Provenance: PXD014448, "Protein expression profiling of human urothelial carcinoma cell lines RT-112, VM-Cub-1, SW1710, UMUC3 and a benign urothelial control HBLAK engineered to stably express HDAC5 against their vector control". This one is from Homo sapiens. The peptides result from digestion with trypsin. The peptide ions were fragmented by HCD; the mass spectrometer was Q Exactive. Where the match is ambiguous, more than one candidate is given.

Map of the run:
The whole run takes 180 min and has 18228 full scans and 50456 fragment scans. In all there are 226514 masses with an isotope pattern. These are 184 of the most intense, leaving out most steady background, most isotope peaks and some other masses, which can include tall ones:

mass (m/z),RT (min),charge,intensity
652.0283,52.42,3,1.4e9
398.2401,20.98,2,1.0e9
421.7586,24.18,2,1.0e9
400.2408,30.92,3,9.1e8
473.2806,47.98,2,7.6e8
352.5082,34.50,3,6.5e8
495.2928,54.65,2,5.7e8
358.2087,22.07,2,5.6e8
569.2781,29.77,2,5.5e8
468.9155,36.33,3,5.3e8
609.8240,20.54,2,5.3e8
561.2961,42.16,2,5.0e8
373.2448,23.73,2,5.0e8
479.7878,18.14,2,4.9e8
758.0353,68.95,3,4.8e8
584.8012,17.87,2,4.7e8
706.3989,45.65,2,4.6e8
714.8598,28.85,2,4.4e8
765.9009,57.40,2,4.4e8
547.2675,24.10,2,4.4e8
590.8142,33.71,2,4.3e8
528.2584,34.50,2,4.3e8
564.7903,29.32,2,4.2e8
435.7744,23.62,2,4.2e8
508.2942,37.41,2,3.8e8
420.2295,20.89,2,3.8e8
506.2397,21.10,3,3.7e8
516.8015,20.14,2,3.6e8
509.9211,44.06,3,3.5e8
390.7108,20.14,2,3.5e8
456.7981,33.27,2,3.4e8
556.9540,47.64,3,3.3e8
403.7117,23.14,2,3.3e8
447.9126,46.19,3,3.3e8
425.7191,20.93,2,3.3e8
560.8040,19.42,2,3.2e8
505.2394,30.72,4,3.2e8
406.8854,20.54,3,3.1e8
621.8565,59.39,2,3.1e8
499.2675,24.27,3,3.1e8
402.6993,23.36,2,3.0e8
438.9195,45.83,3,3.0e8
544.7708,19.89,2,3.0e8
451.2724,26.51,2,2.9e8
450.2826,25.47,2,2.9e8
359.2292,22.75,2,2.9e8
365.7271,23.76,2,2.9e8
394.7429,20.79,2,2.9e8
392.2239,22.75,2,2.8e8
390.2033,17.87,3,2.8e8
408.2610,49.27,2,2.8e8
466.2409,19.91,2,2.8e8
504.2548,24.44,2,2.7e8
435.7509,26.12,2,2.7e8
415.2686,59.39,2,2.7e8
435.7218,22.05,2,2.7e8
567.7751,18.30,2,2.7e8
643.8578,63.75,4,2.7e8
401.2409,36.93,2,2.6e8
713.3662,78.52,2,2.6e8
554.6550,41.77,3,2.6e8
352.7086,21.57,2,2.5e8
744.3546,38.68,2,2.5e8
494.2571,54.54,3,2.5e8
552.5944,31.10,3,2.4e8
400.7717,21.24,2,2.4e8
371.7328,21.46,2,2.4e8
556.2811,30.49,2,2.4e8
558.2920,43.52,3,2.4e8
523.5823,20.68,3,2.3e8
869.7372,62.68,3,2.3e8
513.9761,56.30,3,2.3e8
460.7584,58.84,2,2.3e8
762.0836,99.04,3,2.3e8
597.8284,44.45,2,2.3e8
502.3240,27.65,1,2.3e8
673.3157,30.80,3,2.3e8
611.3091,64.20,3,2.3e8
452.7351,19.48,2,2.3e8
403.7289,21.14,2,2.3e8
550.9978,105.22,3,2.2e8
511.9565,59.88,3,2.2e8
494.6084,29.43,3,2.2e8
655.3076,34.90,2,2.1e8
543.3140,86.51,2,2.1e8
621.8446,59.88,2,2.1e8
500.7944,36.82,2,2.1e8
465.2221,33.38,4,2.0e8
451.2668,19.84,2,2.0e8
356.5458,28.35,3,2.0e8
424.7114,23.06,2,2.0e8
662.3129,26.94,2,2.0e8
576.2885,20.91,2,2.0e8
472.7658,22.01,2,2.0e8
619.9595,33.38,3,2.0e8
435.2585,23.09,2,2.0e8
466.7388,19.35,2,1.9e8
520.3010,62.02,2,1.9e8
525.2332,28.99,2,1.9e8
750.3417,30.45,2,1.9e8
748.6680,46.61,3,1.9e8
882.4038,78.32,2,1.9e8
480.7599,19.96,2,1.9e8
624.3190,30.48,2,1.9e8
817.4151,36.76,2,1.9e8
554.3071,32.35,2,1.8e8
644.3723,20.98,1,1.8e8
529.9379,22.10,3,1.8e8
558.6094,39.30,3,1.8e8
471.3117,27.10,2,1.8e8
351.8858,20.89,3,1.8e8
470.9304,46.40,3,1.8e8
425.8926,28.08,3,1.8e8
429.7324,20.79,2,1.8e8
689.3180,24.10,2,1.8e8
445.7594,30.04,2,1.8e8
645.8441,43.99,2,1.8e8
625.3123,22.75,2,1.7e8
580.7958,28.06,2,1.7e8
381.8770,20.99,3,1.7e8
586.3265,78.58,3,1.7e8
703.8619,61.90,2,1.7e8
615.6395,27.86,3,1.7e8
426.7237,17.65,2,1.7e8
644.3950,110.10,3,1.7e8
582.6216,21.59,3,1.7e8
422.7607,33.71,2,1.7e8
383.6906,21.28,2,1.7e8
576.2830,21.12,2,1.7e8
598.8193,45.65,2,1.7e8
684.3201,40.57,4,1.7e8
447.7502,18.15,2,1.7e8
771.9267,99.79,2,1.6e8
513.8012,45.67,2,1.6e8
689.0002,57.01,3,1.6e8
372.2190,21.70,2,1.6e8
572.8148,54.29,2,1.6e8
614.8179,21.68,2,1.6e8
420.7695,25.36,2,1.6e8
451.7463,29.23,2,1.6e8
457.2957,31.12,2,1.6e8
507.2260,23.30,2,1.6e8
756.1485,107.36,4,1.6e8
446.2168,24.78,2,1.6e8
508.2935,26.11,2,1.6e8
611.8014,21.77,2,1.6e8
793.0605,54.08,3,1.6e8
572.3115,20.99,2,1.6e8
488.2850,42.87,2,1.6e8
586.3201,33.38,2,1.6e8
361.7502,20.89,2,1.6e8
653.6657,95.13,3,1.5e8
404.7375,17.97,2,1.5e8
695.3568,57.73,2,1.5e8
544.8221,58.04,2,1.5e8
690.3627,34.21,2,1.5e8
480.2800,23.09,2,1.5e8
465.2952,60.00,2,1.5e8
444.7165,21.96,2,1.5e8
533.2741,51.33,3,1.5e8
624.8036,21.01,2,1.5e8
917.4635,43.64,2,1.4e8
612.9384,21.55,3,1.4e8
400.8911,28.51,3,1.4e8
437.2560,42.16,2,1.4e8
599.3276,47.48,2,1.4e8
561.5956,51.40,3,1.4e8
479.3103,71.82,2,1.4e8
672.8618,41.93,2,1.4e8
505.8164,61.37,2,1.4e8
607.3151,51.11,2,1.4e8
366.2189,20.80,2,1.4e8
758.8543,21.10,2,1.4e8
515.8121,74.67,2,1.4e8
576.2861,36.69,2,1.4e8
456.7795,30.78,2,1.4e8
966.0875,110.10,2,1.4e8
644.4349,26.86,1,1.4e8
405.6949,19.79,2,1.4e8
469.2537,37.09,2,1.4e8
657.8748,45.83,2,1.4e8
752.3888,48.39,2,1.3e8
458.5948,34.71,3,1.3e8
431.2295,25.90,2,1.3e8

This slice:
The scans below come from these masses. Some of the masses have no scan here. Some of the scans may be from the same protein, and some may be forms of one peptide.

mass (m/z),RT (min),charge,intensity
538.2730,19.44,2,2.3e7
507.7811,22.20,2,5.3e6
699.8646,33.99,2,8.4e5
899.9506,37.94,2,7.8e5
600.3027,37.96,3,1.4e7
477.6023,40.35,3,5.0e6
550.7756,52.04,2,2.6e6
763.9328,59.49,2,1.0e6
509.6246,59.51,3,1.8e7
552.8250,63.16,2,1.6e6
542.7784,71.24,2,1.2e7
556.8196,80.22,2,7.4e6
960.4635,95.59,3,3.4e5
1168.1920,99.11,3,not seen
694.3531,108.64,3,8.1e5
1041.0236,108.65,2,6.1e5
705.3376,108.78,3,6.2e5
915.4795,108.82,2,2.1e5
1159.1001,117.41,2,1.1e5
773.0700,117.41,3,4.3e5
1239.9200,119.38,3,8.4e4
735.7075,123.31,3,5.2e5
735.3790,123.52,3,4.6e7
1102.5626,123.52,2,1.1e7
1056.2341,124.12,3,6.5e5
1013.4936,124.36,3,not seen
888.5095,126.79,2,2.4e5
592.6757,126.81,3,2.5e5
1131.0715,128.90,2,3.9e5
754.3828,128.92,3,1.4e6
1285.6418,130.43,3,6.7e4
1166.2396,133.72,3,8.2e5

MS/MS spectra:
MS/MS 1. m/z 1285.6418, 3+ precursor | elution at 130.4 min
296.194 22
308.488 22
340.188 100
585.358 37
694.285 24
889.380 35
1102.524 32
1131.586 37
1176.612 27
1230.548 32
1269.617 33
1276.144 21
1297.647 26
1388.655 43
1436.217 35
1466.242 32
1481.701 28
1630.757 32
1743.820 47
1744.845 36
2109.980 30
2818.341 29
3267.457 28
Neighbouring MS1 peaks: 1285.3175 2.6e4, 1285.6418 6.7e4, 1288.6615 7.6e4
Ions assigned: {"889.380": "y(7)", "1230.548": "y(10)", "1388.655": "y(12)", "1630.757": "y(14)", "1743.820": "y(15)", "1297.647": "y(23)²⁺", "340.188": "b(3)", "1276.144": "b(23)²⁺"}
Match: IPELGEEDVYIGYLPLAHVLELSAELVC[Carbamidomethyl]LSHGC[Carbamidomethyl]R isolated at M+3
Estimated confidence: low

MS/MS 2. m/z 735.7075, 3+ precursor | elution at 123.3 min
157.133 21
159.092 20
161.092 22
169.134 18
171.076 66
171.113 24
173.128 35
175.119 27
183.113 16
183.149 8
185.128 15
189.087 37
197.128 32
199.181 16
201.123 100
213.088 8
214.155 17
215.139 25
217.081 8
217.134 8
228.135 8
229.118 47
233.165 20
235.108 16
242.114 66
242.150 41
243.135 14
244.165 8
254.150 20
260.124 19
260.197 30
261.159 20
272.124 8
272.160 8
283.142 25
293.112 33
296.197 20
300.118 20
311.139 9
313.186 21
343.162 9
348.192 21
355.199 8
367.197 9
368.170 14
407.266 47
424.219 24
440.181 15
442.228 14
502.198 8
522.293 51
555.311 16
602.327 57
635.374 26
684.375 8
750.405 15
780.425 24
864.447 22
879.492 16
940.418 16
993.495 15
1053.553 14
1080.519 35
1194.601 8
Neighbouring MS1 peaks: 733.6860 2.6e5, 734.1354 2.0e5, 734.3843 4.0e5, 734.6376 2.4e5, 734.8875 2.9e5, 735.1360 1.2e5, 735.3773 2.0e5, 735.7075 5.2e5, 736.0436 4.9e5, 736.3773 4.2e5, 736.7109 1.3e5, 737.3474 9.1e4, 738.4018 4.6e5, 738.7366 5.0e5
Ions assigned: {"260.197": "y(2)", "407.266": "y(3)", "522.293": "y(4)", "635.374": "y(5)", "750.405": "y(6)", "864.447": "y(7)", "993.495": "y(8)", "1080.519": "y(9)", "189.087": "b(2)", "260.124": "b(3)", "367.197": "y(6)-NH3²⁺", "424.219": "y(7)-NH3²⁺", "171.076": "b(2)-H2O", "242.114": "b(3)-H2O", "355.199": "b(4)-H2O", "442.228": "b(5)-H2O", "555.311": "b(6)-H2O", "1194.601": "b(11)-H2O", "161.092": "a(2)", "254.150": "internal AIS-H2O", "272.160": "internal AIS", "343.162": "internal NDL", "348.192": "internal SLF", "440.181": "internal FYE"}
Match: STAISLFYELSENDLN[Deamidated]FIK
Estimated confidence: very high

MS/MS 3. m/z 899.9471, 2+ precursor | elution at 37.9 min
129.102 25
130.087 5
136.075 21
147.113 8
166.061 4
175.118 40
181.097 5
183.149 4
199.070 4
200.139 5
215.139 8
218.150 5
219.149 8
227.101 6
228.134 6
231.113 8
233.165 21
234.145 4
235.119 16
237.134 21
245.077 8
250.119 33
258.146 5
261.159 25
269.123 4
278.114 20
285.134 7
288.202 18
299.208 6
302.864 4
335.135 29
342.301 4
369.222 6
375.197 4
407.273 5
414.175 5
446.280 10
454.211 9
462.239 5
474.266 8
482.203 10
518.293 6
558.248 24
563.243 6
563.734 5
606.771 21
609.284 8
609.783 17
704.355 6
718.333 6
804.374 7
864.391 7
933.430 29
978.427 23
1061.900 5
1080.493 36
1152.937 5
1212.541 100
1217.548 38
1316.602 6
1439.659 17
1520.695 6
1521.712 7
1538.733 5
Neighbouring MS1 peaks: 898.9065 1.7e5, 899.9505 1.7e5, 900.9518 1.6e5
Ions assigned: {"175.118": "y(1)", "288.202": "y(2)", "518.293": "y(4)", "704.355": "y(6)", "864.391": "y(7)", "978.427": "y(8)", "558.248": "y(9)²⁺", "1212.541": "y(10)", "606.771": "y(10)²⁺", "1439.659": "y(13)", "1538.733": "y(14)", "261.159": "b(2)", "474.266": "b(5)", "1521.712": "y(14)-NH3", "804.374": "b(15)-NH3²⁺", "233.165": "a(2)", "228.134": "internal GGI"}
Match: IFVGGIPHNC[Carbamidomethyl]GETELR
Estimated confidence: very high

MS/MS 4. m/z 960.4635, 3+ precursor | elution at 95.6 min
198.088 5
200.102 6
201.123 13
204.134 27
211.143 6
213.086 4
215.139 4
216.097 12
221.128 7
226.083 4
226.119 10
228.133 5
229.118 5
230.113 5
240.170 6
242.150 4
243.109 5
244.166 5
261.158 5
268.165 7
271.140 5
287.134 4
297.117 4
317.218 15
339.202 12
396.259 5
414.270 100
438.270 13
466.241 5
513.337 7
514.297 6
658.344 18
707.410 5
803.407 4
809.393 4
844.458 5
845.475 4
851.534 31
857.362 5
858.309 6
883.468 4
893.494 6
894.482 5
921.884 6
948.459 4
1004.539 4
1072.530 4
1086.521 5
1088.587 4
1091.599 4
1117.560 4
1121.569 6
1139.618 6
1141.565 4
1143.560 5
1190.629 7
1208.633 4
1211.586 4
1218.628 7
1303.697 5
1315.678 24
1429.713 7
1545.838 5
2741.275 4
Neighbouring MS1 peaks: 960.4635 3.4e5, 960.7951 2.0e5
Ions assigned: {"204.134": "y(2)", "317.218": "y(3)", "244.166": "y(5)²⁺", "707.410": "y(7)", "893.494": "y(8)", "1139.618": "y(10)", "1117.560": "y(21)²⁺", "200.102": "b(2)", "271.140": "b(3)"}
Match: QAAC[Carbamidomethyl]GGTGC[Carbamidomethyl]AVLN[Deamidated]GEGHVFVWGYGILGK
Estimated confidence: moderate
Next best: QAAC[Carbamidomethyl]GGTGC[Carbamidomethyl]AVLNGEGHVFVWGYGILGK isolated at M+1 [very low]
Deamidation and a 13C precursor both add about 1 Da.

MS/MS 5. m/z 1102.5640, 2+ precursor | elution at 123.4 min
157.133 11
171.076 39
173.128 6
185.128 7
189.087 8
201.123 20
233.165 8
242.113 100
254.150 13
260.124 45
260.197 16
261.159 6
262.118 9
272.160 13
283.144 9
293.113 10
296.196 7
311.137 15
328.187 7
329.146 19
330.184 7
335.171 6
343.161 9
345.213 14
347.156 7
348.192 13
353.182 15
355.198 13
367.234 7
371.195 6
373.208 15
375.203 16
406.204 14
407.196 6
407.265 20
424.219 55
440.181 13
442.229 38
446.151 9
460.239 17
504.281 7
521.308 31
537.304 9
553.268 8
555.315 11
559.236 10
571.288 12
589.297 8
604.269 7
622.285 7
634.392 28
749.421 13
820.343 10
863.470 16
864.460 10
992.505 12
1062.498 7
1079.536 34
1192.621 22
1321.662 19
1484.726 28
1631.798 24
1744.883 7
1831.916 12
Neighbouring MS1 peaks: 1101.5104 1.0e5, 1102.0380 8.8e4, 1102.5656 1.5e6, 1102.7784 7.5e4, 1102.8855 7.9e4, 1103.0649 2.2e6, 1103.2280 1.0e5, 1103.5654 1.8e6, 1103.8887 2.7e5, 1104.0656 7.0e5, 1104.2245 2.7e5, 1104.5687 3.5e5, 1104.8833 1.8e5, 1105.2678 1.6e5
Against scan 2, the neutral mass is about 0.99 Da lighter. Recurring here: that scan's b(2), b(3), y(2) and y(3). Shifted by that mass: scan 2's y(4) to 521.308, y(5) to 634.392, y(6) to 749.421, y(7) to 863.470, y(8) to 992.505.
Ions assigned: {"260.197": "y(2)", "407.265": "y(3)", "521.308": "y(4)", "634.392": "y(5)", "749.421": "y(6)", "863.470": "y(7)", "992.505": "y(8)", "1079.536": "y(9)", "1192.621": "y(10)", "1321.662": "y(11)", "1484.726": "y(12)", "1631.798": "y(13)", "1744.883": "y(14)", "1831.916": "y(15)", "189.087": "b(2)", "260.124": "b(3)", "373.208": "b(4)", "460.239": "b(5)", "504.281": "y(4)-NH3", "171.076": "b(2)-H2O", "242.113": "b(3)-H2O", "355.198": "b(4)-H2O", "442.229": "b(5)-H2O", "555.315": "b(6)-H2O", "345.213": "a(4)", "157.133": "internal AI-CO", "173.128": "internal IS-CO", "185.128": "internal AI", "201.123": "internal IS", "233.165": "internal LF-CO", "254.150": "internal AIS-H2O", "261.159": "internal LF", "262.118": "internal NF", "272.160": "internal AIS", "283.144": "internal FY-CO", "293.113": "internal YE", "311.137": "internal FY", "330.184": "internal SLF-H2O", "343.161": "internal NDL", "348.192": "internal SLF", "375.203": "internal LNF", "440.181": "internal FYE", "446.151": "internal SEND", "553.268": "internal LFYE"}
Match: STAISLFYELSENDLNFIK
Estimated confidence: very high

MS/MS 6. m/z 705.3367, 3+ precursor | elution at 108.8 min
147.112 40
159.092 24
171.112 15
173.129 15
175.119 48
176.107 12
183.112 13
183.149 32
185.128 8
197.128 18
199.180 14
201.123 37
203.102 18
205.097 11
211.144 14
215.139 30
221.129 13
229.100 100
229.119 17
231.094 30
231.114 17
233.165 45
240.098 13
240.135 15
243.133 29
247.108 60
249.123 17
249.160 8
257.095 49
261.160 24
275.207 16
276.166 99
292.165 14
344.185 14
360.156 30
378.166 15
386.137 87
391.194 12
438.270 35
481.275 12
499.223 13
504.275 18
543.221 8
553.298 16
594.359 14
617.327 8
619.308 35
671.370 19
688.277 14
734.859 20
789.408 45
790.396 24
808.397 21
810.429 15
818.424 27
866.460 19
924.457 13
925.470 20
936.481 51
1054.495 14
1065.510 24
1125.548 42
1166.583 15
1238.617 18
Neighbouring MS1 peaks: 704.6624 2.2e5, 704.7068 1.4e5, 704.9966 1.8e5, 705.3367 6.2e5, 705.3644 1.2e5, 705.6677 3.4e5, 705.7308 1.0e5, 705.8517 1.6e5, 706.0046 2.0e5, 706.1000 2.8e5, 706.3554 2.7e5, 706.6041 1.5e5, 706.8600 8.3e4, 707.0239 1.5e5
Ions assigned: {"175.119": "y(1)", "276.166": "y(2)", "391.194": "y(3)", "504.275": "y(4)", "619.308": "y(5)", "789.408": "y(7)", "936.481": "y(8)", "1065.510": "y(9)", "543.221": "b(5)", "688.277": "b(6)-H2O"}
Match: DGPC[Carbamidomethyl]IYNNLEFGIDLDTR isolated at M+2
Estimated confidence: high

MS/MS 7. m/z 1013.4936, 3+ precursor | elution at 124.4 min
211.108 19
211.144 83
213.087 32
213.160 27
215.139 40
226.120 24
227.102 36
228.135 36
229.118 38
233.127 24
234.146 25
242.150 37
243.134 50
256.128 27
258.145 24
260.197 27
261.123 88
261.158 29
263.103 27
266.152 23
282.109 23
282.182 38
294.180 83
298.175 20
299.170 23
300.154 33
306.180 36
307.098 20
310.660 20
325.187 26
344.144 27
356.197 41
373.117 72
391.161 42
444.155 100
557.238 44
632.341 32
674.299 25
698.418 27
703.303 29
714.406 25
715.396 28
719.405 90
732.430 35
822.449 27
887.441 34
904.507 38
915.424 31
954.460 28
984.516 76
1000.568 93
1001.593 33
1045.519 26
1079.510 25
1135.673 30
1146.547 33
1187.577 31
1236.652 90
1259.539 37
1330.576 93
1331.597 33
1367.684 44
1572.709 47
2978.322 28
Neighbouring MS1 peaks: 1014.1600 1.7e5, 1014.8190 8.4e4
Ions assigned: {"294.180": "y(2)", "1236.652": "y(10)", "1367.684": "y(11)", "373.117": "b(3)", "444.155": "b(4)", "557.238": "b(5)", "1259.539": "b(11)", "1330.576": "b(12)", "1572.709": "b(14)", "300.154": "internal IDA"}
Match: C[Carbamidomethyl]TQ[Ammonia-loss]ALYHSSIDALEVMSDQELKELFK
Estimated confidence: low

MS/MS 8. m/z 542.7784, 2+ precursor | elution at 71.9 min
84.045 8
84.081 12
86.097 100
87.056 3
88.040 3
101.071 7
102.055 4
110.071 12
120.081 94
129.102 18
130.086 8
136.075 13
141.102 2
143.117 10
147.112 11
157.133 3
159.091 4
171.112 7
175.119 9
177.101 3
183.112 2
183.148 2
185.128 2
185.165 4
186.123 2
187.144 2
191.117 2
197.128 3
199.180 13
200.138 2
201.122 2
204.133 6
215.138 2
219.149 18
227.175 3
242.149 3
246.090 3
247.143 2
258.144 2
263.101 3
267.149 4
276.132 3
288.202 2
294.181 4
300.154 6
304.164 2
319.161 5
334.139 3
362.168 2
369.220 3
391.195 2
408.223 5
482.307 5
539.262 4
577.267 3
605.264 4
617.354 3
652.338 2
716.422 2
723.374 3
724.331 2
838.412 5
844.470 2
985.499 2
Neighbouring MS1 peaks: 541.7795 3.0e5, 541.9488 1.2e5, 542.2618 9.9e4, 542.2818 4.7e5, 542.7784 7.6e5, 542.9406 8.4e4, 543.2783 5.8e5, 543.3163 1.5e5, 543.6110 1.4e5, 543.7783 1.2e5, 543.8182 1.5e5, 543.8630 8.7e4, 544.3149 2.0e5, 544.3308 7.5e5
Ions assigned: {"147.112": "y(1)", "294.181": "y(2)", "408.223": "y(3)", "539.262": "y(4)", "652.338": "y(5)", "723.374": "y(6)", "838.412": "y(7)", "247.143": "b(2)", "362.168": "b(3)", "129.102": "y(1)-H2O", "130.086": "y(1)-NH3", "391.195": "y(3)-NH3", "219.149": "a(2)", "157.133": "internal AI-CO", "185.128": "internal AI", "246.090": "internal MN", "263.101": "internal FD", "300.154": "internal DAI", "334.139": "internal FDA", "84.081": "imm. K-NH3", "86.097": "imm. L/I", "87.056": "imm. N", "88.040": "imm. D", "120.081": "imm. F"}
Match: VFDAIMNFK
Estimated confidence: very high

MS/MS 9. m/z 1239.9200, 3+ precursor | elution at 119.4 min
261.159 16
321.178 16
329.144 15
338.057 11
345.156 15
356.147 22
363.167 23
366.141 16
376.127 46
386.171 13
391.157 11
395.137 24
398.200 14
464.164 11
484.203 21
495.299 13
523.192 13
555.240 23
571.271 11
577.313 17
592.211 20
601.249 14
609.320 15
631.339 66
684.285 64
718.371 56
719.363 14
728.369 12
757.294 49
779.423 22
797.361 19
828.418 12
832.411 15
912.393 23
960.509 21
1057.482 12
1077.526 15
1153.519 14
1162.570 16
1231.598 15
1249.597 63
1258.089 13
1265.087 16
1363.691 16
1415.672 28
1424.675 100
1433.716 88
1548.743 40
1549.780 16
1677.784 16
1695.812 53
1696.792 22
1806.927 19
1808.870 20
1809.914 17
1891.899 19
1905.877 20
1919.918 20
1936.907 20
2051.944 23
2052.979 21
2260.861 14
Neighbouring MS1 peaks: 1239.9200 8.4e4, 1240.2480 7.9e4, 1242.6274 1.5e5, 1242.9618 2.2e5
Ions assigned: {"321.178": "y(3)", "631.339": "y(6)", "718.371": "y(7)", "832.411": "y(8)", "960.509": "y(9)", "1162.570": "y(11)", "1249.597": "y(12)", "1433.716": "y(14)", "1548.743": "y(15)", "1695.812": "y(16)", "1424.675": "y(26)²⁺", "395.137": "b(3)", "757.294": "b(6)", "1231.598": "y(12)-H2O", "1919.918": "y(18)-NH3", "1415.672": "y(26)-H2O²⁺", "592.211": "b(5)-H2O", "261.159": "internal FL", "329.144": "internal EQA", "345.156": "internal SQF-H2O", "356.147": "internal PEE", "363.167": "internal SQF", "376.127": "internal C[Carbamidomethyl]SQ", "398.200": "internal SPNV", "484.203": "internal PEEQ", "523.192": "internal FC[Carbamidomethyl]SQ", "555.240": "internal PEEQA", "684.285": "internal PEEQAE"}
Match: SFC[Carbamidomethyl]SQFLPEEQAEIDQLFDALSSDKNSPNVSSK
Estimated confidence: high

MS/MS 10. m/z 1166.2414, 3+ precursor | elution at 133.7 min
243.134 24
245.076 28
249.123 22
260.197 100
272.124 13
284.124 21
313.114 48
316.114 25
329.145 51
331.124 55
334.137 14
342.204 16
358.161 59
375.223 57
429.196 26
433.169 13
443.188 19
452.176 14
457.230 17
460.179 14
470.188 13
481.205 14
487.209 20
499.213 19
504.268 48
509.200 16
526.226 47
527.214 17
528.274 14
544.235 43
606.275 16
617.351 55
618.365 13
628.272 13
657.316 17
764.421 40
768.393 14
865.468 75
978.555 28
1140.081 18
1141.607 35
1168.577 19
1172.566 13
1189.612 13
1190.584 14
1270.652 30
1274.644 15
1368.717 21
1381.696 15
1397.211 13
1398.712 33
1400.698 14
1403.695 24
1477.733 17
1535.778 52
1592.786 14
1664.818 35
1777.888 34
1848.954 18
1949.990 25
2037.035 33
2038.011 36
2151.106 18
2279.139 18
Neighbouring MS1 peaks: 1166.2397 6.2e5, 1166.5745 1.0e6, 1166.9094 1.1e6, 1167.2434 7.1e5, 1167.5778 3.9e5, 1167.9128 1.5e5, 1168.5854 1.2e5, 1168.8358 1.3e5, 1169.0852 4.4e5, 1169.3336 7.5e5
Ions assigned: {"260.197": "y(2)", "375.223": "y(3)", "504.268": "y(4)", "617.351": "y(5)", "764.421": "y(6)", "865.468": "y(7)", "978.555": "y(8)", "1141.607": "y(9)", "1270.652": "y(10)", "1398.712": "y(11)", "1535.778": "y(12)", "768.393": "y(12)²⁺", "1664.818": "y(13)", "1777.888": "y(14)", "1848.954": "y(15)", "1949.990": "y(16)", "2037.035": "y(17)", "2279.139": "y(19)", "1140.081": "y(19)²⁺", "1189.612": "y(20)²⁺", "1403.695": "y(24)²⁺", "329.145": "b(3)", "443.188": "b(4)", "544.235": "b(5)", "1381.696": "y(11)-NH3", "526.226": "b(5)-H2O", "527.214": "b(5)-NH3", "243.134": "internal EL", "245.076": "internal DE", "249.123": "internal TF", "313.114": "internal DNT-H2O", "316.114": "internal ADE", "331.124": "internal DNT", "334.137": "internal FAD", "342.204": "internal ELV", "358.161": "internal DEL", "429.196": "internal ADEL", "457.230": "internal DELV"}
Match: [Carbamidomethyl]-GVDNTFADELVELSTALEHQEYITFLEDLK
Estimated confidence: low

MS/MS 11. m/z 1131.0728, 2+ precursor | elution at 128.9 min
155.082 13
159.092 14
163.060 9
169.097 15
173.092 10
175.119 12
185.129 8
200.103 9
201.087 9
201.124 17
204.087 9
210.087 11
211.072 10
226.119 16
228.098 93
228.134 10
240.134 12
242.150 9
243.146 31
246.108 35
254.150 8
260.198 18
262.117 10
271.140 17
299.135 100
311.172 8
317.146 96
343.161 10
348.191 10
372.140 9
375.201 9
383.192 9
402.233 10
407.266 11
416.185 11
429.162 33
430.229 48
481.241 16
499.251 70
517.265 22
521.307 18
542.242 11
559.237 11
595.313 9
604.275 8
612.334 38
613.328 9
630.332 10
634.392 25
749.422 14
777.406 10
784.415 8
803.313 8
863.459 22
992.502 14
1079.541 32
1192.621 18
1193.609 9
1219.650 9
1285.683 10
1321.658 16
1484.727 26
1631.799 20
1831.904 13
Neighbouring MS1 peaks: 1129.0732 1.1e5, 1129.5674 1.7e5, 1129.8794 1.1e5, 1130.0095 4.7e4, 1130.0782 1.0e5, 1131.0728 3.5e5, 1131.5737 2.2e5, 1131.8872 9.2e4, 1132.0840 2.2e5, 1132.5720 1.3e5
Against scan 5, this peptide measures about 57.02 Da heavier. Shared peaks include that scan's y(7), y(8), y(9), y(10), y(11), y(12), y(13) and y(15). Moved by the same mass: that scan's b(2) to 246.108, b(3) to 317.146, b(4) to 430.229, b(5) to 517.265.
Ions assigned: {"260.198": "y(2)", "407.266": "y(3)", "521.307": "y(4)", "634.392": "y(5)", "749.422": "y(6)", "863.459": "y(7)", "992.502": "y(8)", "1079.541": "y(9)", "1192.621": "y(10)", "1321.658": "y(11)", "1484.727": "y(12)", "1631.799": "y(13)", "1831.904": "y(15)", "246.108": "b(2)", "317.146": "b(3)", "430.229": "b(4)", "517.265": "b(5)", "777.406": "b(7)", "228.098": "b(2)-H2O", "299.135": "b(3)-H2O", "499.251": "b(5)-H2O", "612.334": "b(6)-H2O", "402.233": "a(4)", "155.082": "internal TA-H2O", "173.092": "internal TA", "185.129": "internal AI", "201.124": "internal IS", "228.134": "internal LN", "262.117": "internal NF", "343.161": "internal NDL", "348.191": "internal SLF", "375.201": "internal LNF"}
Match: [Carbamidomethyl]-STAISLFYELSENDLNFIK
Estimated confidence: moderate

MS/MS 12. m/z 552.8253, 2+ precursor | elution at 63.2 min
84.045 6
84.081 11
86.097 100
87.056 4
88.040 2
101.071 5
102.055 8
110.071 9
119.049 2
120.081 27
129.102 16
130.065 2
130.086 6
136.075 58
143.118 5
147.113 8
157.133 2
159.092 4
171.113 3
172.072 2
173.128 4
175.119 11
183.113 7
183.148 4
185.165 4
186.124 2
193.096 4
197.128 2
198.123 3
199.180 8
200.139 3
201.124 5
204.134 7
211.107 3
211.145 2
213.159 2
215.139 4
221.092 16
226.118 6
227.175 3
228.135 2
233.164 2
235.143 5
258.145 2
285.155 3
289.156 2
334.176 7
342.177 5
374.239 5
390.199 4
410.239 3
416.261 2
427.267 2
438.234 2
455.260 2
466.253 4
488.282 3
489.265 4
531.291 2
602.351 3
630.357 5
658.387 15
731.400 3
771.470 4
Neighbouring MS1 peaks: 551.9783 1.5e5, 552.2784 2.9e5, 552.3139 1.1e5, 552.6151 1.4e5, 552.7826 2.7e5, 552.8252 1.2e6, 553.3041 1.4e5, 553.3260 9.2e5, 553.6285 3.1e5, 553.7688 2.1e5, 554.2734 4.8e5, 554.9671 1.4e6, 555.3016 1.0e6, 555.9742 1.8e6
Ions assigned: {"147.113": "y(1)", "204.134": "y(2)", "374.239": "y(4)", "488.282": "y(5)", "658.387": "y(7)", "771.470": "y(8)", "221.092": "b(2)", "334.176": "b(3)", "731.400": "b(7)", "129.102": "y(1)-H2O", "130.086": "y(1)-NH3", "186.124": "y(2)-H2O", "193.096": "a(2)", "143.118": "internal GL-CO", "171.113": "internal GL", "172.072": "internal NG", "199.180": "internal LI-CO", "200.139": "internal LN-CO", "227.175": "internal LI", "228.135": "internal LN", "285.155": "internal GLN", "342.177": "internal GLNG", "84.081": "imm. K-NH3", "86.097": "imm. L/I", "87.056": "imm. N", "136.075": "imm. Y"}
Match: YGLIGLNGIGK
Estimated confidence: very high

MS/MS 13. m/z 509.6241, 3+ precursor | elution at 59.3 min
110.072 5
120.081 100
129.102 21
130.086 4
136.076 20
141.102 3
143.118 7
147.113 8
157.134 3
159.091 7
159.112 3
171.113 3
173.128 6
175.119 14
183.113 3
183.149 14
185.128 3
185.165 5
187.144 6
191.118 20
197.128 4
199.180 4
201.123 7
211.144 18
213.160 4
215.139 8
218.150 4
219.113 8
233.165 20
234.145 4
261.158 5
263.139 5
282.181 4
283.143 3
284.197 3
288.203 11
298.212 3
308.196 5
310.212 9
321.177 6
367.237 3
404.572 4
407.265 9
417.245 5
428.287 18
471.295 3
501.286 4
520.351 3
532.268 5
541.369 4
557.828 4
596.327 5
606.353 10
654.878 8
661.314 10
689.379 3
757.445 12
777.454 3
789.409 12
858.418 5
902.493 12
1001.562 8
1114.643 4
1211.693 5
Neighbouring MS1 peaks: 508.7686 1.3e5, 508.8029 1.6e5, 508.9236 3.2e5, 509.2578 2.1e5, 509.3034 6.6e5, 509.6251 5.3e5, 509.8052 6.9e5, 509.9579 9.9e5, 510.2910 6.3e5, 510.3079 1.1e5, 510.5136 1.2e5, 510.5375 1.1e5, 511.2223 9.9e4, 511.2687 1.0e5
Ions assigned: {"175.119": "y(1)", "288.203": "y(2)", "417.245": "y(3)", "532.268": "y(4)", "661.314": "y(5)", "789.409": "y(6)", "902.493": "y(7)", "1001.562": "y(8)", "501.286": "y(8)²⁺", "1114.643": "y(9)", "557.828": "y(9)²⁺", "1211.693": "y(10)", "606.353": "y(10)²⁺", "404.572": "y(10)³⁺", "654.878": "y(11)²⁺", "219.113": "b(2)", "191.118": "a(2)", "183.149": "internal PL-CO", "185.165": "internal LV-CO", "211.144": "internal PL", "213.160": "internal LV", "308.196": "internal PPL", "310.212": "internal PLV", "407.265": "internal PPLV", "520.351": "internal PPLVI", "120.081": "imm. F"}
Match: FAPPLVIKEDELR
Estimated confidence: very high

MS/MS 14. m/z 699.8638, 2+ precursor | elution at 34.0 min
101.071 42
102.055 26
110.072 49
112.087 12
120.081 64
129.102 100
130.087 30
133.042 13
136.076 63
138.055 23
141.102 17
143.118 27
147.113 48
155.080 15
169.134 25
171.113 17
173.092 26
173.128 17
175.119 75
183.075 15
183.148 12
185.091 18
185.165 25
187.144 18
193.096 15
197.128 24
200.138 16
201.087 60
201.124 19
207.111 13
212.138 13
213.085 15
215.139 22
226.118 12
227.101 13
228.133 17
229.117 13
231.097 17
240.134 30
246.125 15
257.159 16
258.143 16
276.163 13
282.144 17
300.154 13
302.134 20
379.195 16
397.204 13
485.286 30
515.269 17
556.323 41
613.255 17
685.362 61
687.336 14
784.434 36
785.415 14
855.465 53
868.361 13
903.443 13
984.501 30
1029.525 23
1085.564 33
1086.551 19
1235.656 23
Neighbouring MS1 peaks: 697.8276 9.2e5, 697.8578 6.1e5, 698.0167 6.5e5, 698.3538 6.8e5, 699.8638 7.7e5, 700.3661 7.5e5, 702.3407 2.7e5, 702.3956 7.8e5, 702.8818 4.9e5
Ions assigned: {"175.119": "y(1)", "485.286": "y(5)", "556.323": "y(6)", "685.362": "y(7)", "784.434": "y(8)", "855.465": "y(9)", "984.501": "y(10)", "1085.564": "y(11)", "201.087": "b(2)", "183.075": "b(2)-H2O", "397.204": "b(4)-H2O", "102.055": "a(1)", "173.092": "a(2)", "240.134": "internal APA", "282.144": "internal EAV-H2O", "300.154": "internal EAV", "302.134": "internal TEA", "112.087": "imm. R-NH3"}
Match: EAITEAVEAPAAAR
Estimated confidence: very high

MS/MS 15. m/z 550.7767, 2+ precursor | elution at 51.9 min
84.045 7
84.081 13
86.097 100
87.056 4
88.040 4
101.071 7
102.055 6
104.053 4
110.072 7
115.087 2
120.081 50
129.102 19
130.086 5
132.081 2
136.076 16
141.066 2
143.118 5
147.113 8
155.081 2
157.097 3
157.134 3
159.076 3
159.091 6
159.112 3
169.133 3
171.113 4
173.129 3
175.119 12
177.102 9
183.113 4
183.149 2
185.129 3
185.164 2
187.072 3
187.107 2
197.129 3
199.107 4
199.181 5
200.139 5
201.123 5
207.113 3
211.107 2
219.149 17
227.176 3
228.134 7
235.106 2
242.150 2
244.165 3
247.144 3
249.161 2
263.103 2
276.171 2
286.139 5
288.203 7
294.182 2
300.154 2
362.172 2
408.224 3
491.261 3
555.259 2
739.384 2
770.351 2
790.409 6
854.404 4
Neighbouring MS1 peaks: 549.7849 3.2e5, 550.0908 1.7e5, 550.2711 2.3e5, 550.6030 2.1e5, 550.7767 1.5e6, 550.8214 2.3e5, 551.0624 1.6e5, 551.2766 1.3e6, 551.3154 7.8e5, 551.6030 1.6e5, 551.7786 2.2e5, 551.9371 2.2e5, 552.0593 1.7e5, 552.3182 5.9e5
Compared with scan 8, this peptide measures about 16.00 Da heavier. Shared peaks include that scan's b(2), b(3), y(1), y(2) and y(3). Moved by the same mass: scan 8's y(4) to 555.259, y(6) to 739.384, y(7) to 854.404.
Ions assigned: {"147.113": "y(1)", "294.182": "y(2)", "408.224": "y(3)", "555.259": "y(4)", "739.384": "y(6)", "854.404": "y(7)", "247.144": "b(2)", "362.172": "b(3)", "129.102": "y(1)-H2O", "130.086": "y(1)-NH3", "276.171": "y(2)-H2O", "491.261": "y(4)-CH4SO", "790.409": "y(7)-CH4SO", "219.149": "a(2)", "157.134": "internal AI-CO", "159.076": "internal DA-CO", "185.129": "internal AI", "187.072": "internal DA", "235.106": "internal FD-CO", "263.103": "internal FD", "300.154": "internal DAI", "84.081": "imm. K-NH3", "86.097": "imm. L/I", "87.056": "imm. N", "88.040": "imm. D", "104.053": "imm. M", "120.081": "imm. F"}
Match: VFDAIM[Oxidation]NFK
Estimated confidence: very high

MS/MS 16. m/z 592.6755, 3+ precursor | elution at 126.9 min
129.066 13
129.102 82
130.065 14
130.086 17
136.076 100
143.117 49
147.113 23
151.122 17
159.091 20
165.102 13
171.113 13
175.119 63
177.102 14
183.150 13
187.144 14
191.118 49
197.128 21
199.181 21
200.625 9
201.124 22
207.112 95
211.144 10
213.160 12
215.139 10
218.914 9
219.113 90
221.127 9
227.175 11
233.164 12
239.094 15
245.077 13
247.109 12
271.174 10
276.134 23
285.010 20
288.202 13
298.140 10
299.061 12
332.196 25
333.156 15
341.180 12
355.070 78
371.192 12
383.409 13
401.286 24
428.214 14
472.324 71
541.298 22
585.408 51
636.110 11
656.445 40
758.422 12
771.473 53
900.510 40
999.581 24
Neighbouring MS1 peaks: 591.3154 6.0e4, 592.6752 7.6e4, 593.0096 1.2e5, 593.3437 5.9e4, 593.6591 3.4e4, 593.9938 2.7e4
Ions assigned: {"175.119": "y(1)", "288.202": "y(2)", "401.286": "y(3)", "472.324": "y(4)", "585.408": "y(5)", "656.445": "y(6)", "771.473": "y(7)", "900.510": "y(8)", "999.581": "y(9)", "219.113": "b(2)", "332.196": "b(3)", "271.174": "y(2)-NH3", "191.118": "a(2)", "333.156": "internal GFQ", "371.192": "internal DALA"}
Match: AFILGFQVEDALALIR
Estimated confidence: very high

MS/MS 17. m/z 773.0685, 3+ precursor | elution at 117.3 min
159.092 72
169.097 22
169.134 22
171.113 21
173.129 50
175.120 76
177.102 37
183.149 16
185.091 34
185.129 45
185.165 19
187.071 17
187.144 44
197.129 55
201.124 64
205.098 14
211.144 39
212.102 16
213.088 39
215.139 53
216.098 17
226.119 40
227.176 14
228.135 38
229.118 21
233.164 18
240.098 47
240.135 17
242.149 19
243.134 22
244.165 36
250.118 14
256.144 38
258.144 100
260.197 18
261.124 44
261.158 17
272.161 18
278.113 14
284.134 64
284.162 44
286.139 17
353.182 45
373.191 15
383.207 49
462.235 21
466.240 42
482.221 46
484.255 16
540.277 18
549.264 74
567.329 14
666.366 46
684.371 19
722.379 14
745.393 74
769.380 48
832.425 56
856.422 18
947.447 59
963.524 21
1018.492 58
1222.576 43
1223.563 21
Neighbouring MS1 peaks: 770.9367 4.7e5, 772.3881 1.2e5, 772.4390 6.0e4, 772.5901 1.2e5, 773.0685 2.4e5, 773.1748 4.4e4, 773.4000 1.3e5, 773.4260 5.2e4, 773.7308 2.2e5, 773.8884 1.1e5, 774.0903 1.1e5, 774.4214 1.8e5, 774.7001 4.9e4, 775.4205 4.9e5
Ions assigned: {"462.235": "y(3)", "549.264": "y(4)", "745.393": "y(6)", "373.191": "y(6)²⁺", "832.425": "y(7)", "947.447": "y(8)", "1018.492": "y(9)", "1222.576": "y(11)", "185.129": "b(2)", "567.329": "b(5)", "258.144": "y(2)-H2O", "284.162": "internal SPV", "383.207": "internal PWV", "484.255": "internal PWVT", "684.371": "internal PWVTLS", "159.092": "imm. W"}
Match: LAPWVTLSVQGFADSPVSWEK
Estimated confidence: high

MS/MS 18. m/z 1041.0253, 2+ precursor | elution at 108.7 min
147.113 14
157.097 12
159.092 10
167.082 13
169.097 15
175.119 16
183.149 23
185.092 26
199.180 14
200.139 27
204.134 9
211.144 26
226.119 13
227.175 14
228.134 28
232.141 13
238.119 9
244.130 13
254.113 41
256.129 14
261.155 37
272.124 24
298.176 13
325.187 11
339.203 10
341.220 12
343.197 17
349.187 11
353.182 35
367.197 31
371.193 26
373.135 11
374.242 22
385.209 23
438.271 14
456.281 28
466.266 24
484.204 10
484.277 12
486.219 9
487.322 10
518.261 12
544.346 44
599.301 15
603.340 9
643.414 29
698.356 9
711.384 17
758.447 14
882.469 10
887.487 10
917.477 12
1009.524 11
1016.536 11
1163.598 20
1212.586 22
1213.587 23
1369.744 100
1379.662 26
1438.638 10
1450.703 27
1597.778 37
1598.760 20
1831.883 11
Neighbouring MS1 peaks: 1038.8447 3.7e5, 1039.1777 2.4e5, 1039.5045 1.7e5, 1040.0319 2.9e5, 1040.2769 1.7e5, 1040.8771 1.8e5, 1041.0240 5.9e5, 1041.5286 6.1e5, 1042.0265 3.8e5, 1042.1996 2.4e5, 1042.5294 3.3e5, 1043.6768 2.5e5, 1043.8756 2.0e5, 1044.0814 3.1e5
Ions assigned: {"147.113": "y(1)", "261.155": "y(2)", "374.242": "y(3)", "487.322": "y(4)", "544.346": "y(5)", "643.414": "y(6)", "758.447": "y(7)", "887.487": "y(8)", "1016.536": "y(9)", "1163.598": "y(10)", "1379.662": "y(12)", "1450.703": "y(13)", "1597.778": "y(14)", "211.144": "b(2)", "298.176": "b(3)", "385.209": "b(4)", "484.277": "b(5)", "1438.638": "b(13)", "244.130": "y(2)-NH3", "367.197": "b(4)-H2O", "466.266": "b(5)-H2O", "183.149": "a(2)", "456.281": "a(5)", "254.113": "internal PSS-H2O", "272.124": "internal PSS", "341.220": "internal LLN", "371.193": "internal PSSV", "518.261": "internal PSSVF"}
Match: LPSSVFASEFEEDVGLLNK
Estimated confidence: very high

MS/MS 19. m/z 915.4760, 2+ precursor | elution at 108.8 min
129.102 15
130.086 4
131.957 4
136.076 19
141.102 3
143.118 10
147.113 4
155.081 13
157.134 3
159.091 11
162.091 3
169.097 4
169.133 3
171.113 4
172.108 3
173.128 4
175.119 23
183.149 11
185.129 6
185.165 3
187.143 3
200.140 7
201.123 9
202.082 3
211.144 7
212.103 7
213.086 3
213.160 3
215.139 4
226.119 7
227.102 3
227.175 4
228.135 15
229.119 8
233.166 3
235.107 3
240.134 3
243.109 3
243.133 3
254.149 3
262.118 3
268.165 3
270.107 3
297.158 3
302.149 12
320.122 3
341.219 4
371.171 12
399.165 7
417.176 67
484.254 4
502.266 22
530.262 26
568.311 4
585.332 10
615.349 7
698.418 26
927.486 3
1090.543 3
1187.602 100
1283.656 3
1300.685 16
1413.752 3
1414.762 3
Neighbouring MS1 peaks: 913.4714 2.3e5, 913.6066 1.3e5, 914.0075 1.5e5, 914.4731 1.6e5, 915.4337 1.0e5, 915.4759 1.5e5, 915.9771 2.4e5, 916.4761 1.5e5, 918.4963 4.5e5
Ions assigned: {"175.119": "y(1)", "585.332": "y(5)", "698.418": "y(6)", "927.486": "y(8)", "1090.543": "y(9)", "1187.602": "y(10)", "1300.685": "y(11)", "155.081": "b(2)", "302.149": "b(3)", "417.176": "b(4)", "530.262": "b(5)", "568.311": "y(5)-NH3", "1283.656": "y(11)-NH3", "399.165": "b(4)-H2O", "502.266": "a(5)", "141.102": "internal PA-CO", "157.134": "internal AL-CO", "169.097": "internal PA", "183.149": "internal IP-CO", "185.129": "internal AL", "201.123": "internal DI-CO", "211.144": "internal IP", "215.139": "internal LE-CO", "227.175": "internal II", "229.119": "internal DI", "243.133": "internal LE", "320.122": "internal GFD", "136.076": "imm. Y"}
Match: PGFDIIPYNDLPALER
Estimated confidence: very high

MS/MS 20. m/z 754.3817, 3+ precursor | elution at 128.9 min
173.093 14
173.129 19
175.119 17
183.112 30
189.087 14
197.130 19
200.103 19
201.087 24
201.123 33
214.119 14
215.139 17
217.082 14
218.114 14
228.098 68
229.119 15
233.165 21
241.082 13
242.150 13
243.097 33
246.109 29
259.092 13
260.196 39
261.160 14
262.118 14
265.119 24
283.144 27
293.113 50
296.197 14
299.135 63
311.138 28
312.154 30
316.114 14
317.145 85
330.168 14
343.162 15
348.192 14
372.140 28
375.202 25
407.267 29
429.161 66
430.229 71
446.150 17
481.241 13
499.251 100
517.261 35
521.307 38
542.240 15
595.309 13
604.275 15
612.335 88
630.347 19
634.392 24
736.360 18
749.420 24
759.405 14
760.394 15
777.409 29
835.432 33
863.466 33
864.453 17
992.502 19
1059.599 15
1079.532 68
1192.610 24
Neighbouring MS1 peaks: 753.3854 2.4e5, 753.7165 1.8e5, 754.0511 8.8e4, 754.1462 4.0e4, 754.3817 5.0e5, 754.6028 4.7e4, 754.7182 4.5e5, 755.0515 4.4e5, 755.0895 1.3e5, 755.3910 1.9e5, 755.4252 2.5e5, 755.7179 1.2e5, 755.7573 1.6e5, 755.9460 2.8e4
Relative to scan 5, the neutral mass is about 57.01 Da heavier. Shared peaks include scan 5's y(3), y(4), y(5), y(6), y(7), y(8), y(9) and y(10). Shifted by that mass: that scan's b(4) to 430.229, b(5) to 517.261.
Ions assigned: {"260.196": "y(2)", "407.267": "y(3)", "521.307": "y(4)", "261.160": "y(4)²⁺", "634.392": "y(5)", "749.420": "y(6)", "863.466": "y(7)", "992.502": "y(8)", "1079.532": "y(9)", "1192.610": "y(10)", "246.109": "b(2)", "317.145": "b(3)", "430.229": "b(4)", "517.261": "b(5)", "630.347": "b(6)", "777.409": "b(7)", "228.098": "b(2)-H2O", "299.135": "b(3)-H2O", "499.251": "b(5)-H2O", "612.335": "b(6)-H2O", "759.405": "b(7)-H2O", "218.114": "a(2)", "173.093": "internal TA", "173.129": "internal IS-CO", "183.112": "internal IS-H2O", "189.087": "internal SE-CO", "201.123": "internal IS", "217.082": "internal SE", "229.119": "internal DL", "262.118": "internal NF", "265.119": "internal YE-CO", "283.144": "internal FY-CO", "293.113": "internal YE", "311.138": "internal FY", "312.154": "internal ELS-H2O", "330.168": "internal ELS", "343.162": "internal NDL", "348.192": "internal SLF", "375.202": "internal LNF", "446.150": "internal SEND"}
Match: [Carbamidomethyl]-STAISLFYELSENDLNFIK
Estimated confidence: moderate

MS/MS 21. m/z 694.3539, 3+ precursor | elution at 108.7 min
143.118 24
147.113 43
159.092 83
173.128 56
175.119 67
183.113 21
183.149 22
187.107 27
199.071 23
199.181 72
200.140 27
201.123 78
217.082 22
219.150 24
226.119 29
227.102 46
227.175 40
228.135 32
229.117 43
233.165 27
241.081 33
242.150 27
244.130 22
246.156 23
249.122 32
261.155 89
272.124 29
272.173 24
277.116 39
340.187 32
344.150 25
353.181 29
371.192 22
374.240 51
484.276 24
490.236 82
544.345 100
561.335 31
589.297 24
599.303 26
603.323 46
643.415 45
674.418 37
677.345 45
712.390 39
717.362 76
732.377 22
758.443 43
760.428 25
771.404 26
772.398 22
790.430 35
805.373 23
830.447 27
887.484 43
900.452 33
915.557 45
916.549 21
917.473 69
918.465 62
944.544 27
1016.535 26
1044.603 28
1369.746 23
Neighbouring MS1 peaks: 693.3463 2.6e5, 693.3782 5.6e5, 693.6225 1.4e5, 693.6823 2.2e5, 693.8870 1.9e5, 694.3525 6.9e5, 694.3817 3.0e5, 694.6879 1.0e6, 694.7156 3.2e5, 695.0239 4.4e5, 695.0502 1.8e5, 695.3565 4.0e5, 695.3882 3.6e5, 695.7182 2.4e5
The same neutral mass as scan 18, at another charge and at about the same time. Shared peaks include scan 18's y(1), y(2), y(3), y(5), y(6), y(7), y(8) and y(9).
Ions assigned: {"147.113": "y(1)", "261.155": "y(2)", "374.240": "y(3)", "544.345": "y(5)", "643.415": "y(6)", "758.443": "y(7)", "887.484": "y(8)", "1016.535": "y(9)", "484.276": "b(5)", "918.465": "b(9)", "244.130": "y(2)-NH3", "771.404": "b(8)-H2O", "900.452": "b(9)-H2O", "183.149": "a(2)", "272.124": "internal PSS", "371.192": "internal PSSV", "589.297": "internal PSSVFA"}
Match: LPSSVFASEFEEDVGLLNK
Estimated confidence: high

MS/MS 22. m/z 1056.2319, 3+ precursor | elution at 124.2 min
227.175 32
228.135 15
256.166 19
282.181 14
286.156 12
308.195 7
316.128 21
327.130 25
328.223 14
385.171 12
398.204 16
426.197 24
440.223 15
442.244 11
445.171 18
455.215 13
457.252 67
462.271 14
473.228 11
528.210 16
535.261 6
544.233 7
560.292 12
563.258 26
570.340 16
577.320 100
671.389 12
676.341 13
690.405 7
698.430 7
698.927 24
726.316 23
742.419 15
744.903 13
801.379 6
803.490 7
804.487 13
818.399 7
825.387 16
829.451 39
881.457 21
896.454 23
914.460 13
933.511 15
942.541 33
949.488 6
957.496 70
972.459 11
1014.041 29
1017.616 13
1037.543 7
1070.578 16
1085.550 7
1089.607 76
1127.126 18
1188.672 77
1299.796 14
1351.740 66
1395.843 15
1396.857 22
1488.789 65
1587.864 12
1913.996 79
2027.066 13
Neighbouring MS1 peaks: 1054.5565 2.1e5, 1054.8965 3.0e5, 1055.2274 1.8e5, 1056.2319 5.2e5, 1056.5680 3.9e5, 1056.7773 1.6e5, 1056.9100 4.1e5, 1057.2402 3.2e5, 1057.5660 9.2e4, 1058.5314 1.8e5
Ions assigned: {"457.252": "y(4)", "570.340": "y(5)", "671.389": "y(6)", "742.419": "y(7)", "829.451": "y(8)", "942.541": "y(9)", "1089.607": "y(10)", "1188.672": "y(11)", "1351.740": "y(12)", "1488.789": "y(13)", "744.903": "y(13)²⁺", "1587.864": "y(14)", "1913.996": "y(17)", "957.496": "y(17)²⁺", "2027.066": "y(18)", "1014.041": "y(18)²⁺", "1070.578": "y(19)²⁺", "1127.126": "y(20)²⁺", "256.166": "b(3)", "442.244": "b(4)", "801.379": "b(7)", "914.460": "b(8)", "440.223": "y(4)-NH3", "896.454": "b(8)-H2O", "227.175": "internal II", "286.156": "internal VW", "316.128": "internal WE", "327.130": "internal PDN", "328.223": "internal TII", "426.197": "internal PDNV", "445.171": "internal WEE", "473.228": "internal EETI", "563.258": "internal PDNVH", "726.316": "internal PDNVHY"}
Match: GVVWEETIILLPDNVHYVFLSATIPNAR
Estimated confidence: very high

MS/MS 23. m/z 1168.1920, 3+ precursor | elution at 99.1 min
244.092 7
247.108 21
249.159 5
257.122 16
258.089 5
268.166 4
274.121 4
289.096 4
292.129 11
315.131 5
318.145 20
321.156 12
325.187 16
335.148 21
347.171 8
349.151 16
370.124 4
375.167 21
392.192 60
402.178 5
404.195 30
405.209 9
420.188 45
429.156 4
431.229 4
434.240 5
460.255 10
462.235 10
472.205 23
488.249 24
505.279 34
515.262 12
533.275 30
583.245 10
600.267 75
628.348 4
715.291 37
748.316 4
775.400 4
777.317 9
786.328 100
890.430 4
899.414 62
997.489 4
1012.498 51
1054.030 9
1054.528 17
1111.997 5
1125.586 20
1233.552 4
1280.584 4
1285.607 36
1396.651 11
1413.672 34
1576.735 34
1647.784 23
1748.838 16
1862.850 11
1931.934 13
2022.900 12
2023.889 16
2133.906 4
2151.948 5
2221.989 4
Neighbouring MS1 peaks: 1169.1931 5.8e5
Ions assigned: {"335.148": "y(2)", "472.205": "y(3)", "600.267": "y(4)", "715.291": "y(5)", "786.328": "y(6)", "899.414": "y(7)", "1012.498": "y(8)", "1125.586": "y(9)", "1285.607": "y(10)", "1413.672": "y(11)", "1576.735": "y(12)", "1647.784": "y(13)", "1748.838": "y(14)", "1862.850": "y(15)", "2022.900": "y(16)", "2151.948": "y(17)", "1111.997": "y(18)²⁺", "1233.552": "y(20)²⁺", "257.122": "b(4)", "420.188": "b(5)", "533.275": "b(6)", "775.400": "b(8)", "890.430": "b(9)", "1280.584": "b(12)", "583.245": "y(4)-NH3", "292.129": "y(4)-NH3²⁺", "349.151": "y(5)-H2O²⁺", "1396.651": "y(11)-NH3", "2133.906": "y(17)-H2O", "402.178": "b(5)-H2O", "515.262": "b(6)-H2O", "628.348": "b(7)-H2O", "392.192": "a(5)", "505.279": "a(6)", "244.092": "internal NE", "274.121": "internal C[Carbamidomethyl]L", "289.096": "internal QC[Carbamidomethyl]", "315.131": "internal NEA", "2023.889": "y(16) 13C"}
Match: AGAGYILEDFNEAQ[Deamidated]C[Carbamidomethyl]NTAYQC[Carbamidomethyl]LLIADQHC[Carbamidomethyl]R
Estimated confidence: very low
Next best: AGAGYILEDFNEAQC[Carbamidomethyl]NTAYQC[Carbamidomethyl]LLIADQHC[Carbamidomethyl]R isolated at M+1 [very low]; AGAGYILEDFNEAQC[Carbamidomethyl]N[Deamidated]TAYQC[Carbamidomethyl]LLIADQHC[Carbamidomethyl]R [very low]

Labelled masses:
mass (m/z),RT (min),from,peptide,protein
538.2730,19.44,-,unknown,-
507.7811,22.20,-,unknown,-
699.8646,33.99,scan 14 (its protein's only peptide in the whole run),EAITEAVEAPAAAR,ZGPAT (rests on one peptide)
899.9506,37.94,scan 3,IFVGGIPHNC[Carbamidomethyl]GETELR,DAZAP1
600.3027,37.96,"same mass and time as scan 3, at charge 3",IFVGGIPHNC[Carbamidomethyl]GETELR,DAZAP1
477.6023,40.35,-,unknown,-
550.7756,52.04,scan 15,VFDAIM[Oxidation]NFK,EEF2
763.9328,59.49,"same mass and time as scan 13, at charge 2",FAPPLVIKEDELR,OAT
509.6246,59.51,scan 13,FAPPLVIKEDELR,OAT
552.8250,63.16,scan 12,YGLIGLNGIGK,ABCF2
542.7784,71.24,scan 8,VFDAIMNFK,EEF2
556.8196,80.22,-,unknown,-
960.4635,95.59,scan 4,QAAC[Carbamidomethyl]GGTGC[Carbamidomethyl]AVLN[Deamidated]GEGHVFVWGYGILGK (uncertain),RCC1L
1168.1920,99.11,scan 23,AGAGYILEDFNEAQ[Deamidated]C[Carbamidomethyl]NTAYQC[Carbamidomethyl]LLIADQHC[Carbamidomethyl]R (modification uncertain),TP53BP1
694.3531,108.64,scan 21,LPSSVFASEFEEDVGLLNK,LTV1
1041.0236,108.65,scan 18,LPSSVFASEFEEDVGLLNK,LTV1
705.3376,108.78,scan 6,DGPC[Carbamidomethyl]IYNNLEFGIDLDTR isolated at M+2,ABCF2
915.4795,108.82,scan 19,PGFDIIPYNDLPALER,OAT
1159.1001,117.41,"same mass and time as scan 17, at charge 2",LAPWVTLSVQGFADSPVSWEK,RPP40
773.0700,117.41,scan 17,LAPWVTLSVQGFADSPVSWEK,RPP40
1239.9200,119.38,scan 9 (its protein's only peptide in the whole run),SFC[Carbamidomethyl]SQFLPEEQAEIDQLFDALSSDKNSPNVSSK,MEAK7 (rests on one peptide)
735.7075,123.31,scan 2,STAISLFYELSENDLN[Deamidated]FIK,EEF2
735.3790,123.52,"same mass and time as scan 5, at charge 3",STAISLFYELSENDLNFIK,EEF2
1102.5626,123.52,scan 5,STAISLFYELSENDLNFIK,EEF2
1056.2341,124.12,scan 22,GVVWEETIILLPDNVHYVFLSATIPNAR,MTREX
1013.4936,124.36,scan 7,C[Carbamidomethyl]TQ[Ammonia-loss]ALYHSSIDALEVMSDQELKELFK (only a guess),"YARS2, if the peptide is right"
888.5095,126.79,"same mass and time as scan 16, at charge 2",AFILGFQVEDALALIR,PNO1
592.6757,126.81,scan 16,AFILGFQVEDALALIR,PNO1
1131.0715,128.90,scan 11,[Carbamidomethyl]-STAISLFYELSENDLNFIK (uncertain),"EEF2, if the peptide is right"
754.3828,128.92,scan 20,[Carbamidomethyl]-STAISLFYELSENDLNFIK (uncertain),"EEF2, if the peptide is right"
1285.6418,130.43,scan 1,IPELGEEDVYIGYLPLAHVLELSAELVC[Carbamidomethyl]LSHGC[Carbamidomethyl]R isolated at M+3 (uncertain),"ACSL3, if the peptide is right"
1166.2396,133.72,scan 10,[Carbamidomethyl]-GVDNTFADELVELSTALEHQEYITFLEDLK (uncertain),"C1QBP, if the peptide is right"

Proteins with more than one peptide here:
- Scans 2, 5, 8 and 15: 2 peptides of Elongation factor 2 (EEF2, P13639). These scans cover residues 72-90 and 300-308 of its 858 residues. Scans 11 and 20 may belong here too.
- Scans 6 and 12: 2 peptides of ATP-binding cassette sub-family F member 2 (ABCF2, Q9UG63). These scans cover residues 114-124 and 408-425 of its 623 residues.
- Scans 13 and 19: 2 peptides of Ornithine aminotransferase, mitochondrial (OAT, P04181). These scans cover residues 202-217 and 414-426 of its 439 residues.